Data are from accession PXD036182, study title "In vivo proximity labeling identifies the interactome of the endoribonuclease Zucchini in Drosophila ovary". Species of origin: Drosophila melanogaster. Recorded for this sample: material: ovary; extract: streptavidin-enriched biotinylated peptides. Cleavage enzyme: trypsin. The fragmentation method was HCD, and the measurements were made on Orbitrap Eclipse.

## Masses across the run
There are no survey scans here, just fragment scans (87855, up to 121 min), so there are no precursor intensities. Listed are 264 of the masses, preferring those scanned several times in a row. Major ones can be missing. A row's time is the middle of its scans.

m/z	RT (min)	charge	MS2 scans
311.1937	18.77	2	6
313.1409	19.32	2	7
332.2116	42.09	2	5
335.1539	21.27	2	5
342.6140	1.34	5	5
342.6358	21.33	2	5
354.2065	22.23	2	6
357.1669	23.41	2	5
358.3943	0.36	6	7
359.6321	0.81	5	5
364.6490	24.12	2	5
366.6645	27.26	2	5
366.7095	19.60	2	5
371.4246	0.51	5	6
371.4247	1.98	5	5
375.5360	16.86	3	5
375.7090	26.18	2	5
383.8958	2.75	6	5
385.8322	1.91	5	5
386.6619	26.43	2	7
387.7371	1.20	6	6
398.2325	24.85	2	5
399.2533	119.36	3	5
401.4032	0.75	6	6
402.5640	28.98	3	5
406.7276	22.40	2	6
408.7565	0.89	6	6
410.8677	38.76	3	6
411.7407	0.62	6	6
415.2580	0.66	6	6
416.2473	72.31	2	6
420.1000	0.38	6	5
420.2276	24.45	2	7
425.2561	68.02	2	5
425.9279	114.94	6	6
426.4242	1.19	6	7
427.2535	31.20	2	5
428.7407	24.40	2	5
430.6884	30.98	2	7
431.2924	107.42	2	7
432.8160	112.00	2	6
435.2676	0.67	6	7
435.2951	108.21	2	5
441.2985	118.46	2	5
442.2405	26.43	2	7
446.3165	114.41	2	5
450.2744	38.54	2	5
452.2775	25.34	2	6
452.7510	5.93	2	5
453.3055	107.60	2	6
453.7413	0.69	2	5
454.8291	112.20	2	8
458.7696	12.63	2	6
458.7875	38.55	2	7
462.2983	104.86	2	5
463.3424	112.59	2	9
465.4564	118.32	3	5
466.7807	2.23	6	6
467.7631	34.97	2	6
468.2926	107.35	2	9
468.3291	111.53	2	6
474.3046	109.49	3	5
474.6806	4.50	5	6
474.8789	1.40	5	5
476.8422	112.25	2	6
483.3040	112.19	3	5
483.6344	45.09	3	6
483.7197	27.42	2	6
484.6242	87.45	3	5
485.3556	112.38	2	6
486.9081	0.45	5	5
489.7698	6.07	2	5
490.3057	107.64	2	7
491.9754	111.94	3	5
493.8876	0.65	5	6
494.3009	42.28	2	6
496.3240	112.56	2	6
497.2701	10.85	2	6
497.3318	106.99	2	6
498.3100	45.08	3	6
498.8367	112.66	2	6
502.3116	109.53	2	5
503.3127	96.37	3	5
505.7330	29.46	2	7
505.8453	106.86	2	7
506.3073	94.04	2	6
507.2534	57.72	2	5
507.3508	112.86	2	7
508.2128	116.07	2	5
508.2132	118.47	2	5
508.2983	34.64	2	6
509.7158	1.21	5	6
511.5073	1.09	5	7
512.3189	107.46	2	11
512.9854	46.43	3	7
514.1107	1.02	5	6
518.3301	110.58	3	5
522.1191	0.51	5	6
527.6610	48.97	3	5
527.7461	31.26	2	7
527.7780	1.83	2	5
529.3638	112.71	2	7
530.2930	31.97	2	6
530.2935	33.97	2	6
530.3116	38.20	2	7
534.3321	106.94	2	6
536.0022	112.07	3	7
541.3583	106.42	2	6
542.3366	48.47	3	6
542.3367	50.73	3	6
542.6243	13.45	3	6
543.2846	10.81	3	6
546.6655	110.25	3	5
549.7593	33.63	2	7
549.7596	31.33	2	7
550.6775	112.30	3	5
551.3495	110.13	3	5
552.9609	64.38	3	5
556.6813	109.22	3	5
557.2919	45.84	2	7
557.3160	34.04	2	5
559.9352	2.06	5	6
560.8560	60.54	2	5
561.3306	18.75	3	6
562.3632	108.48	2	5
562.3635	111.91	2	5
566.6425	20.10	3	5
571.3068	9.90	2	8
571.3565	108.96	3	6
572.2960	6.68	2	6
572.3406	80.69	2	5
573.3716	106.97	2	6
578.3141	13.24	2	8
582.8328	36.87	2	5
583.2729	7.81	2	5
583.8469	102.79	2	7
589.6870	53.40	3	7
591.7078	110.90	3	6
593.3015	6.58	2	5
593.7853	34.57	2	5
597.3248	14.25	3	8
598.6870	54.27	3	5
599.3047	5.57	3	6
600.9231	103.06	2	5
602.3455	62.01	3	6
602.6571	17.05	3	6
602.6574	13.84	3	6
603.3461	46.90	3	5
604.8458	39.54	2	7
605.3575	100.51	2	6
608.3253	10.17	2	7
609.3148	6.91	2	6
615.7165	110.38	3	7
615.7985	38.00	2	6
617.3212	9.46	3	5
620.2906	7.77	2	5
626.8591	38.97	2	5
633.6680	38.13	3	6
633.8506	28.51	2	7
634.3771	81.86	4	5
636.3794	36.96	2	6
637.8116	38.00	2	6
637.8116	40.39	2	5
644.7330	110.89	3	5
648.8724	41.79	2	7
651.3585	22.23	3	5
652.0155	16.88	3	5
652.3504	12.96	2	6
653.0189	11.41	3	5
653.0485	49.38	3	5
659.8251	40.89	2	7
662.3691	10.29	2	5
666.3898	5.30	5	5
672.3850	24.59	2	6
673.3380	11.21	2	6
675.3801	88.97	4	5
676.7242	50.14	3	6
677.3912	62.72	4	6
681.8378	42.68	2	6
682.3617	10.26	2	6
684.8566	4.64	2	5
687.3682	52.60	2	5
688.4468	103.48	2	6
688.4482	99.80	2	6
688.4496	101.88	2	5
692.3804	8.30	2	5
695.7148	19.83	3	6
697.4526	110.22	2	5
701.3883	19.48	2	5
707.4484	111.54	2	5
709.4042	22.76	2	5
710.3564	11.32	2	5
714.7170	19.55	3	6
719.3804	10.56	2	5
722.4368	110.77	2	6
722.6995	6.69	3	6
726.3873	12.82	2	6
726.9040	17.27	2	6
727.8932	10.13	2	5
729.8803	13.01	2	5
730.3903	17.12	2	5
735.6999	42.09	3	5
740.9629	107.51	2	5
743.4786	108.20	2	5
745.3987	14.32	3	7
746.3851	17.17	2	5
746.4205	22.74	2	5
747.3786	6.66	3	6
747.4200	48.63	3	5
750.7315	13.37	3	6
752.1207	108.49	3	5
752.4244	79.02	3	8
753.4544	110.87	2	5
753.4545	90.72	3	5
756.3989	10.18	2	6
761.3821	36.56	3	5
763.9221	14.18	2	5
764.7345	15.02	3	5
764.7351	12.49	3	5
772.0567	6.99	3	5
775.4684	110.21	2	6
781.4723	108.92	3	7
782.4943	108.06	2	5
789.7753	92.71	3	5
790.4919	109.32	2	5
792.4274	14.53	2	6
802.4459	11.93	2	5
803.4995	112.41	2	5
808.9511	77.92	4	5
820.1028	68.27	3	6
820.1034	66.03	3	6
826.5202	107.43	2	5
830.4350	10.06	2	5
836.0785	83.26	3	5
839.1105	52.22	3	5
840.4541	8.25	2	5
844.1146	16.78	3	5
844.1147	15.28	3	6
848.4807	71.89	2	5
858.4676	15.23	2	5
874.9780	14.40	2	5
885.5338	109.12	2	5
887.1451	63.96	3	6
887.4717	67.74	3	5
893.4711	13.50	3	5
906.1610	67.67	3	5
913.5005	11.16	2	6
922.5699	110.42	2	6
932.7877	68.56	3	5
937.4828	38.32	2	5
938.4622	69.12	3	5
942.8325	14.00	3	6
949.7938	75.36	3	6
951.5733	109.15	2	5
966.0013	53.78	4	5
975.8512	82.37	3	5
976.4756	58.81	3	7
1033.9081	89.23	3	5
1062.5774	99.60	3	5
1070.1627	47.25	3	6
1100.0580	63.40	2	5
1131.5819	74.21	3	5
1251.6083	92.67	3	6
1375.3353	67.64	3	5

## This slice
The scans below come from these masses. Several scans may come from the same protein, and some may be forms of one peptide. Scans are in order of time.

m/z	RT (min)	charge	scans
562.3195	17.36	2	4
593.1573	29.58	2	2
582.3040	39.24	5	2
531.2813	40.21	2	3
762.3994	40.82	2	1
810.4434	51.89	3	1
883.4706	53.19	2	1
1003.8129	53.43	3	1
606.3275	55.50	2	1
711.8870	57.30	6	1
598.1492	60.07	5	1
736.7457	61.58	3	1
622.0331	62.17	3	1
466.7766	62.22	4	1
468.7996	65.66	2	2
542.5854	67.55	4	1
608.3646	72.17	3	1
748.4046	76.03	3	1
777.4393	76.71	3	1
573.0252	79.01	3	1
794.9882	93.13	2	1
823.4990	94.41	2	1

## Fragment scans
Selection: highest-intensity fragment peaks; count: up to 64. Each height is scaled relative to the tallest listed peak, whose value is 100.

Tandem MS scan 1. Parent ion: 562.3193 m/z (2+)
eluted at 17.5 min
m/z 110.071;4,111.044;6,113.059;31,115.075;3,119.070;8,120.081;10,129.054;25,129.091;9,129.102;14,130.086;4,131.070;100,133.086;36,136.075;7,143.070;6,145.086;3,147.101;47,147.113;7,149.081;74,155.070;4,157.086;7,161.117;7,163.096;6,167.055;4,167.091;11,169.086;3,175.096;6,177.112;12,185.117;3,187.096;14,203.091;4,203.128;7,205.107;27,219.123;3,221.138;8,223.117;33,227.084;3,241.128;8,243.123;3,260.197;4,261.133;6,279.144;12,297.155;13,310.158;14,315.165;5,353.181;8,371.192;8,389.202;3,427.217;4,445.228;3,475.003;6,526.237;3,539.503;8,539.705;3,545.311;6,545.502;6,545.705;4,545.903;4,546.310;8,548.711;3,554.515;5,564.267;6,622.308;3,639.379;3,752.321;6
First choice: unassigned

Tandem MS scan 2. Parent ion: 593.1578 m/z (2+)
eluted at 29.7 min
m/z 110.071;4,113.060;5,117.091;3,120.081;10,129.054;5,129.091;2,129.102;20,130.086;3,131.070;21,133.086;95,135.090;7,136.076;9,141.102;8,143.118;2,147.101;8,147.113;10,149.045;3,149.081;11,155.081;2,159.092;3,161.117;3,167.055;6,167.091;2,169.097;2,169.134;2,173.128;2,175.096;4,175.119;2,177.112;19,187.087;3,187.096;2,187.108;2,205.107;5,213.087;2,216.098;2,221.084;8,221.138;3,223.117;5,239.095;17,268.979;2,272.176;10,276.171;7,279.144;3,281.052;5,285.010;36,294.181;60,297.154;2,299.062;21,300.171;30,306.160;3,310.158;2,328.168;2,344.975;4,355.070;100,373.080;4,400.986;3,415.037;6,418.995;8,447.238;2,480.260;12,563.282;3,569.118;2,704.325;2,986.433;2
First choice: unassigned

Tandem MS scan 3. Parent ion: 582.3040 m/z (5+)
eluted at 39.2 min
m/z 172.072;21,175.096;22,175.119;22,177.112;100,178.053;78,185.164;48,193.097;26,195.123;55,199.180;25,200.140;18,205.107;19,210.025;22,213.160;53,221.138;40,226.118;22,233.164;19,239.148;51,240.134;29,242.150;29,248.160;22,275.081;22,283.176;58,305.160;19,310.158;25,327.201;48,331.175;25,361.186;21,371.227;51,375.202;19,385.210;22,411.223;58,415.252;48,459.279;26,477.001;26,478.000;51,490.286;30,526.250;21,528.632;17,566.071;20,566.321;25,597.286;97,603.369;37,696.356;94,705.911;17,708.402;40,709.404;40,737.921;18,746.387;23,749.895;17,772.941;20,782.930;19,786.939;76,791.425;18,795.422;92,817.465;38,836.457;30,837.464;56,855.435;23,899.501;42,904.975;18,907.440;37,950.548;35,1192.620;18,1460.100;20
First choice: GGGGC(cam)LLQEKVVASC(cam)AKHFIVVADYTK
Match probability: 90%
Protein: ribose-5-phosphate isomerase (CG30410, A9UNB7)
Ion assignments: 172.072 [b3]; 248.160 [y2]; 275.081 [internal GGC(cam)]; 385.210 [internal VVAD]; 411.223 [y3]; 526.250 [y4]; 597.286 [y5]; 696.356 [y6]; 795.422 [y7]; 855.435 [y15++]; 904.975 [y16++]

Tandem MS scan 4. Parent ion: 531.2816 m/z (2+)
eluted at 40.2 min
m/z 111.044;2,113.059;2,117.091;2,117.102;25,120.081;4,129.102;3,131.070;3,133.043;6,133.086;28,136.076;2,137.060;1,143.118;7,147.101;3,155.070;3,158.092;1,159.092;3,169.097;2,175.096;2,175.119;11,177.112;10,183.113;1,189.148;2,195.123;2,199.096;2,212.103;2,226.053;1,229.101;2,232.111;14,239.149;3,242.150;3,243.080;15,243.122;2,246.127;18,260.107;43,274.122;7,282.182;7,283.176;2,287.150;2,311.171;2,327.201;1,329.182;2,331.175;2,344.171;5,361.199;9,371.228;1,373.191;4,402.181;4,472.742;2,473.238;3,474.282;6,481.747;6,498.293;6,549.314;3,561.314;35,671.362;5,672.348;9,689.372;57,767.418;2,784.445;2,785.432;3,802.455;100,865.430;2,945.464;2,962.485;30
First choice: VC(cam)LQSLWR
Match probability: 99%
Protein: Eukaryotic translation initiation factor 3 subunit M (eIF3m, Q7JVI3)
Ion assignments: 133.043 [Imm-C(cam)]; 158.092 [y1-NH3]; 159.092 [Imm-W]; 175.119 [y1]; 232.111 [a2]; 242.150 [internal LQ]; 246.127 [internal C(cam)L-CO]; 260.107 [b2]; 274.122 [internal C(cam)L]; 311.171 [internal LQS-H2O]; 329.182 [internal LQS]; 344.171 [y2-NH3]; 361.199 [y2]; 373.191 [b3]; 402.181 [internal C(cam)LQ]; 472.742 [y7-H2O++]; 473.238 [y7-NH3++]; 474.282 [y3]; 481.747 [y7++]; 561.314 [y4]; 671.362 [y5-H2O]; 672.348 [y5-NH3]; 689.372 [y5]; 784.445 [y6-H2O]; 785.432 [y6-NH3]; 802.455 [y6]; 945.464 [y7-NH3]; 962.485 [y7]

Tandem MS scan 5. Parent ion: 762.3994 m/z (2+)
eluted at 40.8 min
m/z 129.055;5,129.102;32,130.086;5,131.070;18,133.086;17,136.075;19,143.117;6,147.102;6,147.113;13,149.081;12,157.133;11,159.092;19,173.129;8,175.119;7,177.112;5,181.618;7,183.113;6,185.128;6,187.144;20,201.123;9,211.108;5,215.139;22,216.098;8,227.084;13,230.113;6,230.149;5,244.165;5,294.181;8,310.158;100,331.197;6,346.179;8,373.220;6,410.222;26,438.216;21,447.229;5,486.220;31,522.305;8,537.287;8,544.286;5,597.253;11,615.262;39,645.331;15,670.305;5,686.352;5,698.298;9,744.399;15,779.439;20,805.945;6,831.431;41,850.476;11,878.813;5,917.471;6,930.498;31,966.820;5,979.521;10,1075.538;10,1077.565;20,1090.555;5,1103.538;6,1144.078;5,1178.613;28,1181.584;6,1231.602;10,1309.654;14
First choice: TLMTFVSVTGNPTR
Match probability: 99%
Protein: LDLR chaperone boca (boca, Q8T9B6)
Ion assignments: 175.119 [y1]; 187.144 [a2]; 215.139 [b2]; 346.179 [b3]; 373.220 [y3]; 447.229 [b4]; 544.286 [y5]; 645.331 [y6]; 744.399 [y7]; 831.431 [y8]; 930.498 [y9]; 1077.565 [y10]; 1178.613 [y11]; 1231.602 [b12-NH3]; 1309.654 [y12]

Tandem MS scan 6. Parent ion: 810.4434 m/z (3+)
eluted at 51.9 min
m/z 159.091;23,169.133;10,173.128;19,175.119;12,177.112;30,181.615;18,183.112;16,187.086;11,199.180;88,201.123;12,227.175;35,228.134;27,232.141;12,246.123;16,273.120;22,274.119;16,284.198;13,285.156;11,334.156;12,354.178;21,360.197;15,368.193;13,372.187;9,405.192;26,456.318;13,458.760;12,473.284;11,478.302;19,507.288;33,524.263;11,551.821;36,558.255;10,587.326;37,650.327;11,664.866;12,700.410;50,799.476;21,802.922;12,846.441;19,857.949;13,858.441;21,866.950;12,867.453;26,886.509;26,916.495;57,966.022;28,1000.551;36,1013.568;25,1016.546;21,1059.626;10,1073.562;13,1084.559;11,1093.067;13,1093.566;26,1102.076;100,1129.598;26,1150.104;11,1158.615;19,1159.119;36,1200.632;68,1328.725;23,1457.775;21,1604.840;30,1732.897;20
First choice: ILGNTVVQFEKAENSVLNLQGR
Match probability: 99%
Protein: Vesicle-fusing ATPase 2 (Nsf2, P54351)
Ion assignments: 173.128 [internal TV-CO]; 175.119 [y1]; 183.112 [internal TV-H2O]; 199.180 [a2]; 201.123 [internal TV]; 227.175 [b2]; 228.134 [internal VQ]; 232.141 [y2]; 273.120 [internal GNT]; 284.198 [b3]; 285.156 [internal LGN]; 360.197 [y3]; 372.187 [internal GNTV]; 473.284 [y4]; 587.326 [y5]; 664.866 [y12++]; 700.410 [y6]; 799.476 [y7]; 802.922 [y14++]; 857.949 [y15-H2O++]; 858.441 [y15-NH3++]; 866.950 [y15++]; 886.509 [y8]; 916.495 [y16++]; 966.022 [y17++]; 1000.551 [y9]; 1016.546 [y18++]; 1073.562 [y19++]; 1084.559 [b10-NH3]; 1093.067 [y20-H2O++]; 1093.566 [y20-NH3++]; 1102.076 [y20++]; 1129.598 [y10]; 1150.104 [y21-NH3++]; 1158.615 [y21++]; 1159.119 [y21++ isotope]; 1200.632 [y11]; 1328.725 [y12]; 1457.775 [y13]; 1604.840 [y14]; 1732.897 [y15]

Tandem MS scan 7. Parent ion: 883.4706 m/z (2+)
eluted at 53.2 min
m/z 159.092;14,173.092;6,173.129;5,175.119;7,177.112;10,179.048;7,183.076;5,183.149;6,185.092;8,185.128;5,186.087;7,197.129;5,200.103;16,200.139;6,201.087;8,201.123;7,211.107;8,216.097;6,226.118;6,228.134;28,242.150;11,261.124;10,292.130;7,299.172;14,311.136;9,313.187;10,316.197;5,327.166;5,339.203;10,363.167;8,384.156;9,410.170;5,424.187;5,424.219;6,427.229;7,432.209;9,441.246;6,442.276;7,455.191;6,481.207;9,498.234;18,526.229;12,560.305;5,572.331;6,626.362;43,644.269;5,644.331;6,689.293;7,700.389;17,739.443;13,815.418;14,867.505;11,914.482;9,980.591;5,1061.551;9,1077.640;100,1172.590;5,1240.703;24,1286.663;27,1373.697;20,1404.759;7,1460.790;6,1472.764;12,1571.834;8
First choice: AAYGYYPLQIPSPLGR
Match probability: 99%
Protein: Chorion protein b at 7F, isoform A (Cp7Fb, Q9W3E8)
Ion assignments: 175.119 [y1]; 292.130 [internal AYG]; 339.203 [internal PLQ]; 363.167 [b4]; 384.156 [internal YGY]; 424.187 [internal YYP]; 442.276 [y4]; 455.191 [internal AYGY]; 481.207 [internal GYYP]; 498.234 [a5]; 526.229 [b5]; 626.362 [y6]; 689.293 [b6]; 739.443 [y7]; 867.505 [y8]; 980.591 [y9]; 1077.640 [y10]; 1240.703 [y11]; 1460.790 [y13]

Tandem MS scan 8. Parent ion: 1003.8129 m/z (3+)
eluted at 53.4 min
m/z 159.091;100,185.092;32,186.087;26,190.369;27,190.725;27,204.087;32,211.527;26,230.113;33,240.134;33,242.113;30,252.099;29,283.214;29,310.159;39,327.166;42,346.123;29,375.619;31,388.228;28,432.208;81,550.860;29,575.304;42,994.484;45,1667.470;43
First choice: not identified

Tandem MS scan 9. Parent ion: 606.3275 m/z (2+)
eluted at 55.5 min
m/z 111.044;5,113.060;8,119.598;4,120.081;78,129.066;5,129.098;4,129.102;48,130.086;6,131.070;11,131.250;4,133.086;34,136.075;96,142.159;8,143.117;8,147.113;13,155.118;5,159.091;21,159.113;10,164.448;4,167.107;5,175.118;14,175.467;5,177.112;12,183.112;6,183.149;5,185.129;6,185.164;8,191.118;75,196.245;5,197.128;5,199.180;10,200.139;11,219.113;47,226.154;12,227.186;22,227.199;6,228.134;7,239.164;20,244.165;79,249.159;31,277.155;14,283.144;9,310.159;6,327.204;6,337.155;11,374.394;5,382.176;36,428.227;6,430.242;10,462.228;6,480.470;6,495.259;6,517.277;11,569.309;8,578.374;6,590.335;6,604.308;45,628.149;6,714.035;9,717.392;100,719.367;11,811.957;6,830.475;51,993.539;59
First choice: AFYILSSWPK
Match probability: 99%
Protein: Rough deal (rod, Q9V9W7)
Ion assignments: 120.081 [Imm-F]; 129.102 [y1-H2O]; 130.086 [y1-NH3]; 136.075 [Imm-Y]; 147.113 [y1]; 159.091 [Imm-W]; 191.118 [a2]; 219.113 [b2]; 226.154 [y2-H2O]; 244.165 [y2]; 249.159 [internal YI-CO]; 277.155 [internal YI]; 382.176 [b3]; 430.242 [y3]; 495.259 [b4]; 517.277 [y4]; 590.335 [b5-H2O]; 604.308 [y5]; 717.392 [y6]; 830.475 [y7]; 993.539 [y8]

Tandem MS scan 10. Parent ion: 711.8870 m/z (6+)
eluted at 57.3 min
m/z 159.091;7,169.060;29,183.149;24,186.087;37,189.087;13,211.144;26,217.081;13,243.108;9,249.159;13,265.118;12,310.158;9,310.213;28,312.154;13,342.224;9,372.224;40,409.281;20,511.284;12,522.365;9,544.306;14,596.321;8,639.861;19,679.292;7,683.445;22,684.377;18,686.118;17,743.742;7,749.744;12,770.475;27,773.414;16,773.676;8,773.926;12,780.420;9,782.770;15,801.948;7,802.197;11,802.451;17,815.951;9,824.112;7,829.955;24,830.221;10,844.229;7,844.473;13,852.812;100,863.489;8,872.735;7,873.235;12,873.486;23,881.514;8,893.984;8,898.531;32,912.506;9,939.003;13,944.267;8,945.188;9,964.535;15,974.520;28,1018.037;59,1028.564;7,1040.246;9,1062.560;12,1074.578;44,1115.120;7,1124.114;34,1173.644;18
First choice: unknown

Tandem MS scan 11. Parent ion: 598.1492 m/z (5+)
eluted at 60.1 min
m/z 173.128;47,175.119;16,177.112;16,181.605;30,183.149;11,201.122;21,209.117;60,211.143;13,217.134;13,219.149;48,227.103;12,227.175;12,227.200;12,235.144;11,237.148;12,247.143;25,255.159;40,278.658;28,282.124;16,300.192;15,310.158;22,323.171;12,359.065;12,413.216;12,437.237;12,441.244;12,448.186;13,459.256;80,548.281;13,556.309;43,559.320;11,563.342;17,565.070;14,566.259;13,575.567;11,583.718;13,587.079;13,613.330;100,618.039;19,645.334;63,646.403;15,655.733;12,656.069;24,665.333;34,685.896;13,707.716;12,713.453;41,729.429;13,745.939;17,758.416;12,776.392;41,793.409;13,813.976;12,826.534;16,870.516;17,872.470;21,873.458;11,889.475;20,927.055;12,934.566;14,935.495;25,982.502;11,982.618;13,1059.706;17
First choice: VFPPELVEQLGIKHVKGILLYGPPGTGK
Match probability: 90%
Protein: Vesicle-fusing ATPase 2 (Nsf2, P54351)
Ion assignments: 181.605 [y4++]; 219.149 [a2]; 247.143 [b2]; 278.658 [y6++]; 437.237 [internal PPEL]; 441.244 [b4]; 459.256 [y5]; 556.309 [y6]; 613.330 [y7]; 776.392 [y8]; 889.475 [y9]

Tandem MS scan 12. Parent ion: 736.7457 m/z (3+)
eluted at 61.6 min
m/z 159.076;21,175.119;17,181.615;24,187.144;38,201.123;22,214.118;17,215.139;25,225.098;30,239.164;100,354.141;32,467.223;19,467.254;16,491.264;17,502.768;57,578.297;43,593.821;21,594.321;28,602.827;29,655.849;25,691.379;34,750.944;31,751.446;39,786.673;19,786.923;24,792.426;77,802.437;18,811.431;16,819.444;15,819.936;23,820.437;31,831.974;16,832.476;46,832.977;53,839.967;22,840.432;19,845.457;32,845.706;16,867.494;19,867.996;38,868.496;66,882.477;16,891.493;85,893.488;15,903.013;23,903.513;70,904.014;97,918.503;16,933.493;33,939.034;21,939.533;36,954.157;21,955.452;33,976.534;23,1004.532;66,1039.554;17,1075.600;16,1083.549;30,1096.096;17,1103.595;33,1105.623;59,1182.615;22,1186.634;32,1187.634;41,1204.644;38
First choice: IFRPFGTNAVTIVTISNVMK
Match probability: 99%
Protein: Mediator of RNA polymerase II transcription subunit 27 (MED27, Q9VNG0)
Ion assignments: 467.254 [b8++]; 491.264 [y4]; 502.768 [b9++]; 578.297 [y5]; 593.821 [b11-H2O++]; 594.321 [b11-H2O++ isotope]; 602.827 [b11++]; 691.379 [y6]; 792.426 [y7]; 819.444 [b7]; 891.493 [y8]; 933.493 [b8]; 976.534 [a9]; 1004.532 [b9]; 1039.554 [y19-NH3++]; 1075.600 [a10]; 1103.595 [b10]; 1105.623 [y10]; 1186.634 [b11-H2O]; 1187.634 [b11-H2O isotope]; 1204.644 [b11]

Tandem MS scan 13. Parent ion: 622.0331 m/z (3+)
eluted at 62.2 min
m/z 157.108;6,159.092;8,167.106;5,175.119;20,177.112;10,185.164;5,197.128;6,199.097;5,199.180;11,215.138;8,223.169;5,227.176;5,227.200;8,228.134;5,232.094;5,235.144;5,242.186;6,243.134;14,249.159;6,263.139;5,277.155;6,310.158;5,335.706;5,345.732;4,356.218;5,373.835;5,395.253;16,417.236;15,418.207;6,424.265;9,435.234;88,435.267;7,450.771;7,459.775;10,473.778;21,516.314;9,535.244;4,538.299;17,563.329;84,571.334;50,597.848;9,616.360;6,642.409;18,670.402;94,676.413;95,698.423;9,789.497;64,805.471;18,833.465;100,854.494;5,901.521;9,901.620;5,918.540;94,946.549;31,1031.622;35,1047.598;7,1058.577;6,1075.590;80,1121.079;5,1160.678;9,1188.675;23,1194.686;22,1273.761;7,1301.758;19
First choice: RPAVFVYLELLKPYR
Match probability: 99%
Protein: beta-mannosidase (beta-Man, Q9VMY5)
Ion assignments: 157.108 [y1-H2O]; 175.119 [y1]; 199.180 [internal LL-CO]; 215.138 [internal LE-CO]; 227.176 [internal LL]; 235.144 [internal VY-CO]; 242.186 [internal LK]; 243.134 [internal LE]; 249.159 [internal YL-CO]; 263.139 [internal VY]; 277.155 [internal YL]; 335.706 [b6++]; 356.218 [internal LEL]; 395.253 [y6++]; 417.236 [b7++]; 418.207 [y3-NH3]; 424.265 [b4]; 435.234 [y3]; 450.771 [y7-H2O++]; 459.775 [y7++]; 473.778 [b8++]; 516.314 [y8++]; 538.299 [b9++]; 563.329 [y4]; 571.334 [b5]; 597.848 [y9++]; 616.360 [parent-NH3+++]; 642.409 [a6]; 670.402 [b6]; 676.413 [y5]; 789.497 [y6]; 805.471 [a7]; 833.465 [b7]; 854.494 [y14++]; 918.540 [y7]; 946.549 [b8]; 1031.622 [y8]; 1047.598 [a9]; 1075.590 [b9]; 1160.678 [a10]; 1188.675 [b10]; 1194.686 [y9]; 1273.761 [a11]; 1301.758 [b11]

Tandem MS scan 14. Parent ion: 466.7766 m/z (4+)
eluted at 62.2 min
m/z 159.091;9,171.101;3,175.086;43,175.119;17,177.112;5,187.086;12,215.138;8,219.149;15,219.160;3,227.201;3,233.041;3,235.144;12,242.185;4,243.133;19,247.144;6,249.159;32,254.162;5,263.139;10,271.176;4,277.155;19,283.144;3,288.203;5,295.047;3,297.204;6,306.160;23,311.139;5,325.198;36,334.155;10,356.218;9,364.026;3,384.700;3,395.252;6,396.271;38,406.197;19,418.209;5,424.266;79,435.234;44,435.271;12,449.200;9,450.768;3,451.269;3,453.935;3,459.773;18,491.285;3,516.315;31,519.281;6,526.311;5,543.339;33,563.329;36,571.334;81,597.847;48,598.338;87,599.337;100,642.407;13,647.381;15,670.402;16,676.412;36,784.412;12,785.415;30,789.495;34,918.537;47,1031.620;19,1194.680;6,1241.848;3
Same neutral mass as scan 13, at another charge and at about the same time. Shared peaks include scan 13's y6, y6++, y7, y7++, y8, y8++, y9 and y9++.
First choice: RPAVFVYLELLKPYR
Match probability: 99%
Protein: beta-mannosidase (beta-Man, Q9VMY5)
Ion assignments: 175.119 [y1]; 215.138 [internal LE-CO]; 219.149 [internal VF-CO]; 235.144 [internal VY-CO]; 242.185 [internal LK]; 243.133 [internal LE]; 247.144 [internal VF]; 249.159 [internal YL-CO]; 254.162 [b2]; 263.139 [internal VY]; 277.155 [internal YL]; 297.204 [a3]; 325.198 [b3]; 356.218 [internal LEL]; 395.252 [y6++]; 396.271 [a4]; 406.197 [internal YLE]; 418.209 [y3-NH3]; 424.266 [b4]; 435.234 [y3]; 450.768 [y7-H2O++]; 451.269 [y7-H2O++ isotope]; 459.773 [y7++]; 516.315 [y8++]; 519.281 [internal YLEL]; 543.339 [a5]; 563.329 [y4]; 571.334 [b5]; 597.847 [y9++]; 642.407 [a6]; 647.381 [y10++]; 670.402 [b6]; 676.412 [y5]; 789.495 [y6]; 918.537 [y7]; 1031.620 [y8]; 1194.680 [y9]

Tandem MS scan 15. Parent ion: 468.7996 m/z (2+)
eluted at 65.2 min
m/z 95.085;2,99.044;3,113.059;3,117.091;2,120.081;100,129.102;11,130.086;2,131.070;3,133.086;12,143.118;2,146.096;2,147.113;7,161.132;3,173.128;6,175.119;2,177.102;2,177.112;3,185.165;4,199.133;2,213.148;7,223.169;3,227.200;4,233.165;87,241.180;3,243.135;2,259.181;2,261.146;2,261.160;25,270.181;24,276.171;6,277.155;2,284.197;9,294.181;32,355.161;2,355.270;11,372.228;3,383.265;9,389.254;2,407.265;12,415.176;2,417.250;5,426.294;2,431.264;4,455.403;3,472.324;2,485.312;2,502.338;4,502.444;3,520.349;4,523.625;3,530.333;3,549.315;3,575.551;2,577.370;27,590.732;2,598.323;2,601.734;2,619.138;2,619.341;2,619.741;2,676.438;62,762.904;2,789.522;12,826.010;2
First choice: FLVGLIFK
Match probability: 99%
Protein: Rough deal (rod, Q9V9W7)
Ion assignments: 120.081 [Imm-F]; 129.102 [y1-H2O]; 130.086 [y1-NH3]; 147.113 [y1]; 233.165 [a2]; 261.160 [b2]; 270.181 [internal LVG]; 276.171 [y2-H2O]; 277.155 [y2-NH3]; 284.197 [internal GLI]; 294.181 [y2]; 383.265 [internal LVGL]; 389.254 [y3-H2O]; 407.265 [y3]; 417.250 [b4]; 431.264 [internal GLIF]; 502.338 [y4-H2O]; 520.349 [y4]; 530.333 [b5]; 577.370 [y5]; 676.438 [y6]; 789.522 [y7]

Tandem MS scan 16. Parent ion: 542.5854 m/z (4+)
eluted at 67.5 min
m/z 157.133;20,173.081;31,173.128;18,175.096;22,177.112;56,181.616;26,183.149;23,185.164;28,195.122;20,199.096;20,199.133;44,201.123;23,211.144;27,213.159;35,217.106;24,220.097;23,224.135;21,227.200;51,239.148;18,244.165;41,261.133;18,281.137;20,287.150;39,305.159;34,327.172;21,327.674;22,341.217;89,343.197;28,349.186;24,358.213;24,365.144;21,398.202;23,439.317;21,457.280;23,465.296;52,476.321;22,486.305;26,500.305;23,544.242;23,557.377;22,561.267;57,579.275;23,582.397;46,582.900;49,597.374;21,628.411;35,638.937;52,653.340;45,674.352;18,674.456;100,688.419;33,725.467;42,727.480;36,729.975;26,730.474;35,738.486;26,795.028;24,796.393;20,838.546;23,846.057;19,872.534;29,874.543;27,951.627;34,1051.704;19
First choice: YSNLTLQALLVLLKKQPPK
Match probability: 99%
Protein: Vesicle-fusing ATPase 2 (Nsf2, P54351)
Ion assignments: 244.165 [y2]; 341.217 [y3]; 343.197 [internal TLQ]; 365.144 [b3]; 476.321 [y8++]; 561.267 [b5-H2O]; 579.275 [b5]; 582.397 [y10++]; 582.900 [y10++ isotope]; 597.374 [y5]; 638.937 [y11++]; 674.352 [b6-H2O]; 674.456 [y12++]; 725.467 [y6]; 729.975 [y13-NH3++]; 730.474 [y13-NH3++ isotope]; 738.486 [y13++]; 795.028 [y14++]; 838.546 [y7]; 951.627 [y8]

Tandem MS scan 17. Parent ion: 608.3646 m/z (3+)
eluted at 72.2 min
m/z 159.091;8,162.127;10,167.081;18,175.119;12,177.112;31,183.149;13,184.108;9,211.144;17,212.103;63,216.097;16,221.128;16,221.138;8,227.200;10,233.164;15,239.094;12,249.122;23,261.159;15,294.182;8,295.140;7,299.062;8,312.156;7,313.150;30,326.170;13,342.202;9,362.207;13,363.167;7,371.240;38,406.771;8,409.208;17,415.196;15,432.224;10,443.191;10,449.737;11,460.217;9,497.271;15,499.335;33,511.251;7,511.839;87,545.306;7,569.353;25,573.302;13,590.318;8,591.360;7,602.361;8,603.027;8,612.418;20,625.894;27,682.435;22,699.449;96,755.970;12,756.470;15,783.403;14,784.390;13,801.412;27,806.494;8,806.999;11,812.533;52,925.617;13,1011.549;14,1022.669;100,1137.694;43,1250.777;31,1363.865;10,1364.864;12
First choice: PNTFLLDPLLSLKPVR
Match probability: 99%
Protein: Eukaryotic translation initiation factor 3 subunit M (eIF3m, Q7JVI3)
Ion assignments: 175.119 [y1]; 183.149 [internal PL-CO]; 184.108 [a2]; 211.144 [internal PL]; 212.103 [b2]; 216.097 [internal NT]; 221.128 [internal TF-CO]; 233.164 [internal FL-CO]; 249.122 [internal TF]; 261.159 [internal FL]; 295.140 [b3-H2O]; 313.150 [b3]; 326.170 [internal LDP]; 342.202 [internal LLD]; 362.207 [internal TFL]; 363.167 [internal NTF]; 371.240 [y3]; 406.771 [y7++]; 432.224 [a4]; 443.191 [b4-NH3]; 460.217 [b4]; 499.335 [y4]; 511.839 [y9++]; 545.306 [a5]; 569.353 [y10++]; 573.302 [b5]; 602.361 [parent-H2O+++]; 612.418 [y5]; 625.894 [y11++]; 682.435 [y12++]; 699.449 [y6]; 755.970 [y13++]; 756.470 [y13++ isotope]; 783.403 [b7-H2O]; 784.390 [b7-NH3]; 801.412 [b7]; 806.494 [y14++]; 806.999 [y14++ isotope]; 812.533 [y7]; 925.617 [y8]; 1011.549 [b9]; 1022.669 [y9]; 1137.694 [y10]; 1250.777 [y11]; 1363.865 [y12]; 1364.864 [y12 isotope]

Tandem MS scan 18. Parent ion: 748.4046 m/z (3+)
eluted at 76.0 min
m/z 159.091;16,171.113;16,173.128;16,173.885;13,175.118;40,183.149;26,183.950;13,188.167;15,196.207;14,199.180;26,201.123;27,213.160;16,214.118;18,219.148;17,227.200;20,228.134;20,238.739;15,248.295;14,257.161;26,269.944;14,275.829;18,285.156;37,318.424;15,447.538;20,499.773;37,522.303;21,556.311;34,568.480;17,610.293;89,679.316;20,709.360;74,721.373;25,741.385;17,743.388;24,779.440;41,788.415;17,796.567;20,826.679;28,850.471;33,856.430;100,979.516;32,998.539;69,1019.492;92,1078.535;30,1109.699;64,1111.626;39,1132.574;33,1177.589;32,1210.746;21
First choice: VNNPNKAFLILYFVSNYAR
Match probability: 90%
Protein: Rough deal (rod, Q9V9W7)
Ion assignments: 175.118 [y1]; 214.118 [b2]; 499.773 [b9++]; 556.311 [b10++]; 610.293 [y5]; 709.360 [y6]; 856.430 [y7]; 998.539 [b9]; 1019.492 [y8]; 1111.626 [b10]; 1132.574 [y9]

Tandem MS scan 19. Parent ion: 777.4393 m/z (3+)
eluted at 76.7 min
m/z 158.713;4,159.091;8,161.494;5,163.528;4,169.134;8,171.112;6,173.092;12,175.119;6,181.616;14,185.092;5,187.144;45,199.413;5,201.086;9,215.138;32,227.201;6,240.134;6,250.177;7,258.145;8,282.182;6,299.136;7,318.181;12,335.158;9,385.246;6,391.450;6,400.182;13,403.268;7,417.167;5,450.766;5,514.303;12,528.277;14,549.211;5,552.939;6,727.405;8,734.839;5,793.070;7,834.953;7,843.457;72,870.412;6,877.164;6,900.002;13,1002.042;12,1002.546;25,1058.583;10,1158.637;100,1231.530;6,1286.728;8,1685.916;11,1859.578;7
First choice: TLLGFIPSNTKPFNVVQWLR
Match probability: 90%
Protein: Rough deal (rod, Q9V9W7)
Ion assignments: 159.091 [Imm-W]; 171.112 [internal LG]; 175.119 [y1]; 185.092 [internal PS]; 187.144 [a2]; 215.138 [b2]; 299.136 [internal PSN]; 318.181 [internal LGF]; 385.246 [b4]; 400.182 [internal PSNT]; 514.303 [b5-H2O]; 528.277 [internal PSNTK]; 834.953 [y14-NH3++]; 843.457 [y14++]; 900.002 [y15++]; 1002.042 [y17++]; 1002.546 [y17++ isotope]; 1058.583 [y18++]; 1158.637 [y9]; 1286.728 [y10]; 1685.916 [y14]

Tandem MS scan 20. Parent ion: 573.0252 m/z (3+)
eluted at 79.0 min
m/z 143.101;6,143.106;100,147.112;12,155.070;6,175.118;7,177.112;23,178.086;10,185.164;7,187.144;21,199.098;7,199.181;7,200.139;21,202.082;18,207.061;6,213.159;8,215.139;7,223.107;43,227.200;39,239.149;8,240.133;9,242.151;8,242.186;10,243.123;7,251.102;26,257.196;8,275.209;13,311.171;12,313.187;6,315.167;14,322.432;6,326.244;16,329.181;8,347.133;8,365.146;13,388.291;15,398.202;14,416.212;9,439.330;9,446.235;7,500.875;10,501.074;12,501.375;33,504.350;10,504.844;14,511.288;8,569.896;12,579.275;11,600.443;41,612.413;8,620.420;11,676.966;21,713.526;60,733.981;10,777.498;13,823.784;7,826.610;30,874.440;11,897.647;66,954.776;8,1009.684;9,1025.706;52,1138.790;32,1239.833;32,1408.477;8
Against scan 16, the neutral mass is about 450.26 Da lighter. The peaks in common include scan 16's b3 and b5. Shifted by that mass, divided by the ion's charge: that scan's y5 to 147.112 (y1 here), y6 to 275.209 (y2 here), y7 to 388.291 (y3 here), y8 to 501.375 (y4 here), y14++ to 569.896 (y10++ here).
First choice: YSNLTLQALLVLLKK
Match probability: 99%
Protein: Vesicle-fusing ATPase 2 (Nsf2, P54351)
Ion assignments: 147.112 [y1]; 185.164 [internal LV-CO]; 187.144 [internal LT-CO]; 202.082 [internal SN]; 213.159 [internal LV]; 215.139 [internal LT]; 223.107 [a2]; 242.151 [internal LQ]; 242.186 [internal LK]; 251.102 [b2]; 257.196 [y2-H2O]; 275.209 [y2]; 311.171 [internal NLT-H2O]; 313.187 [internal LQA]; 315.167 [internal SNL]; 326.244 [internal LLV]; 329.181 [internal NLT]; 347.133 [b3-H2O]; 365.146 [b3]; 388.291 [y3]; 416.212 [internal SNLT]; 439.330 [internal LLVL]; 501.375 [y4]; 504.844 [y9-NH3++]; 569.896 [y10++]; 579.275 [b5]; 600.443 [y5]; 620.420 [y11++]; 676.966 [y12++]; 713.526 [y6]; 733.981 [y13++]; 777.498 [y14++]; 826.610 [y7]; 897.647 [y8]; 1025.706 [y9]; 1138.790 [y10]; 1239.833 [y11]

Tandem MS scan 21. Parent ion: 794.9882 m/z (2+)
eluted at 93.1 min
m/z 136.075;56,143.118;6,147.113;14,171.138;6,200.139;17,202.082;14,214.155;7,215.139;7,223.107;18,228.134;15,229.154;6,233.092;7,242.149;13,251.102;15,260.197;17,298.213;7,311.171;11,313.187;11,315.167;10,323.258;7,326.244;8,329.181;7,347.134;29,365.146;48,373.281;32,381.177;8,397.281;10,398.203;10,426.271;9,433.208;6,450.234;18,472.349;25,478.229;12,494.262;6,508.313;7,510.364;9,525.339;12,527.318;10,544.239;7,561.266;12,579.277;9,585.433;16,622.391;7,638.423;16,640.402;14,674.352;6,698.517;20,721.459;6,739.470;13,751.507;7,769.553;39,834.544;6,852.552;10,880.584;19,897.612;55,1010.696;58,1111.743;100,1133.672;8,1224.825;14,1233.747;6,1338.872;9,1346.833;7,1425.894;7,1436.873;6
Compared with scan 20, the neutral mass is about 128.09 Da lighter. Recurring here: scan 20's b2, b3, b5 and y1. Moved by the same mass: scan 20's y3 to 260.197 (y2 here), y4 to 373.281 (y3 here), y5 to 472.349 (y4 here), y6 to 585.433 (y5 here), y7 to 698.517 (y6 here).
First choice: YSNLTLQALLVLLK
Match probability: 99%
Protein: Vesicle-fusing ATPase 2 (Nsf2, P54351)
Ion assignments: 136.075 [Imm-Y]; 147.113 [y1]; 200.139 [internal NL-CO]; 202.082 [internal SN]; 214.155 [internal LQ-CO]; 215.139 [internal LT]; 223.107 [a2]; 228.134 [internal NL]; 233.092 [b2-H2O]; 242.149 [internal LQ]; 251.102 [b2]; 260.197 [y2]; 298.213 [internal ALL]; 311.171 [internal NLT-H2O]; 313.187 [internal LQA]; 315.167 [internal SNL]; 326.244 [internal LLV]; 329.181 [internal NLT]; 347.134 [b3-H2O]; 365.146 [b3]; 373.281 [y3]; 397.281 [internal ALLV]; 426.271 [internal LQAL]; 450.234 [a4]; 472.349 [y4]; 478.229 [b4]; 561.266 [b5-H2O]; 579.277 [b5]; 585.433 [y5]; 674.352 [b6-H2O]; 698.517 [y6]; 769.553 [y7]; 880.584 [y8-NH3]; 897.612 [y8]; 1010.696 [y9]; 1111.743 [y10]; 1224.825 [y11]; 1338.872 [y12]; 1425.894 [y13]

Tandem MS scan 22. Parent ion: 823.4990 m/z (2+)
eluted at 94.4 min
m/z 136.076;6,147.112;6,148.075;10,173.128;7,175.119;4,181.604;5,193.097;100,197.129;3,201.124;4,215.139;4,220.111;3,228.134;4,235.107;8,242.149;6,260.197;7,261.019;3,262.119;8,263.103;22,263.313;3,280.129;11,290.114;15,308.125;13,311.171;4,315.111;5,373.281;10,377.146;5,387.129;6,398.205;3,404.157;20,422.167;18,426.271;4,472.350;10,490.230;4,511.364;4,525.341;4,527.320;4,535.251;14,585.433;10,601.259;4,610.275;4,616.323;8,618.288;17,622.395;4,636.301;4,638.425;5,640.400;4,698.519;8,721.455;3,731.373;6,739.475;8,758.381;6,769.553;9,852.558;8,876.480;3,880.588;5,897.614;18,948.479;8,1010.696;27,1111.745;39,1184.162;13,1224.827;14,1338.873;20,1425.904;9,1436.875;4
Compared with scan 21, the neutral mass is about 57.02 Da heavier. The peaks in common include scan 21's y6, y7, y8, y9, y10, y11, y12 and y13. Shifted by that mass: that scan's b2 to 308.125, b3 to 422.167, b4 to 535.251, b5 to 636.301.
First choice: (cam)-YSNLTLQALLVLLK
Match probability: 85%
Runners-up: another sequence or form 15%
Protein: Vesicle-fusing ATPase 2 (Nsf2, P54351)
Ion assignments: 136.076 [Imm-Y]; 147.112 [y1]; 193.097 [a1]; 197.129 [internal LT-H2O]; 215.139 [internal LT]; 228.134 [internal NL]; 242.149 [internal LQ]; 260.197 [y2]; 280.129 [a2]; 290.114 [b2-H2O]; 308.125 [b2]; 373.281 [y3]; 404.157 [b3-H2O]; 422.167 [b3]; 426.271 [internal LQAL]; 472.350 [y4]; 535.251 [b4]; 585.433 [y5]; 618.288 [b5-H2O]; 636.301 [b5]; 698.519 [y6]; 731.373 [b6-H2O]; 769.553 [y7]; 880.588 [y8-NH3]; 897.614 [y8]; 948.479 [b8]; 1010.696 [y9]; 1111.745 [y10]; 1224.827 [y11]; 1338.873 [y12]; 1425.904 [y13]

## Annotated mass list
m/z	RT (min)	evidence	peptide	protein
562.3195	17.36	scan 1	unlabelled	-
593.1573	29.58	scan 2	unlabelled	-
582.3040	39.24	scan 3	GGGGC(cam)LLQEKVVASC(cam)AKHFIVVADYTK	ribose-5-phosphate isomerase (A9UNB7)
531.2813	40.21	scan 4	VC(cam)LQSLWR	eIF3m
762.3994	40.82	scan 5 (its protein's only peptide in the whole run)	TLMTFVSVTGNPTR	boca (rests on one peptide)
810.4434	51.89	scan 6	ILGNTVVQFEKAENSVLNLQGR	Nsf2
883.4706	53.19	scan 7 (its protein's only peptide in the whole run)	AAYGYYPLQIPSPLGR	Cp7Fb (rests on one peptide)
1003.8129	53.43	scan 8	unlabelled	-
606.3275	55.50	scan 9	AFYILSSWPK	rod
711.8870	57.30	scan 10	unlabelled	-
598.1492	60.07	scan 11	VFPPELVEQLGIKHVKGILLYGPPGTGK	Nsf2
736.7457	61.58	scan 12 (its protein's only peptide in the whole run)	IFRPFGTNAVTIVTISNVMK	MED27 (rests on one peptide)
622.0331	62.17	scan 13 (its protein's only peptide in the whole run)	RPAVFVYLELLKPYR	beta-Man (rests on one peptide)
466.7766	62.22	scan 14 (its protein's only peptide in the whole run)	RPAVFVYLELLKPYR	beta-Man (rests on one peptide)
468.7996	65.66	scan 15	FLVGLIFK	rod
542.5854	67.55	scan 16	YSNLTLQALLVLLKKQPPK	Nsf2
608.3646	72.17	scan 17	PNTFLLDPLLSLKPVR	eIF3m
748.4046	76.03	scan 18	VNNPNKAFLILYFVSNYAR	rod
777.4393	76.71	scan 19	TLLGFIPSNTKPFNVVQWLR	rod
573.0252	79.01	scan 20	YSNLTLQALLVLLKK	Nsf2
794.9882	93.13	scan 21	YSNLTLQALLVLLK	Nsf2
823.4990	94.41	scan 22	(cam)-YSNLTLQALLVLLK	Nsf2

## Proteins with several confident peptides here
- Scans 4 and 17: 2 peptides of Eukaryotic translation initiation factor 3 subunit M (eIF3m, Q7JVI3). These scans cover residues 103-110 and 216-231 of its 387 residues.
- Scans 6, 11, 16, 20, 21 and 22: 5 peptides of Vesicle-fusing ATPase 2 (Nsf2, P54351). These scans cover residues 182-203, 244-271 and 623-641 of its 752 residues.
- Scans 9, 15, 18 and 19: 4 peptides of Rough deal (rod, Q9V9W7). These scans cover residues 555-574, 1642-1660, 1818-1827 and 1833-1840 of its 2089 residues.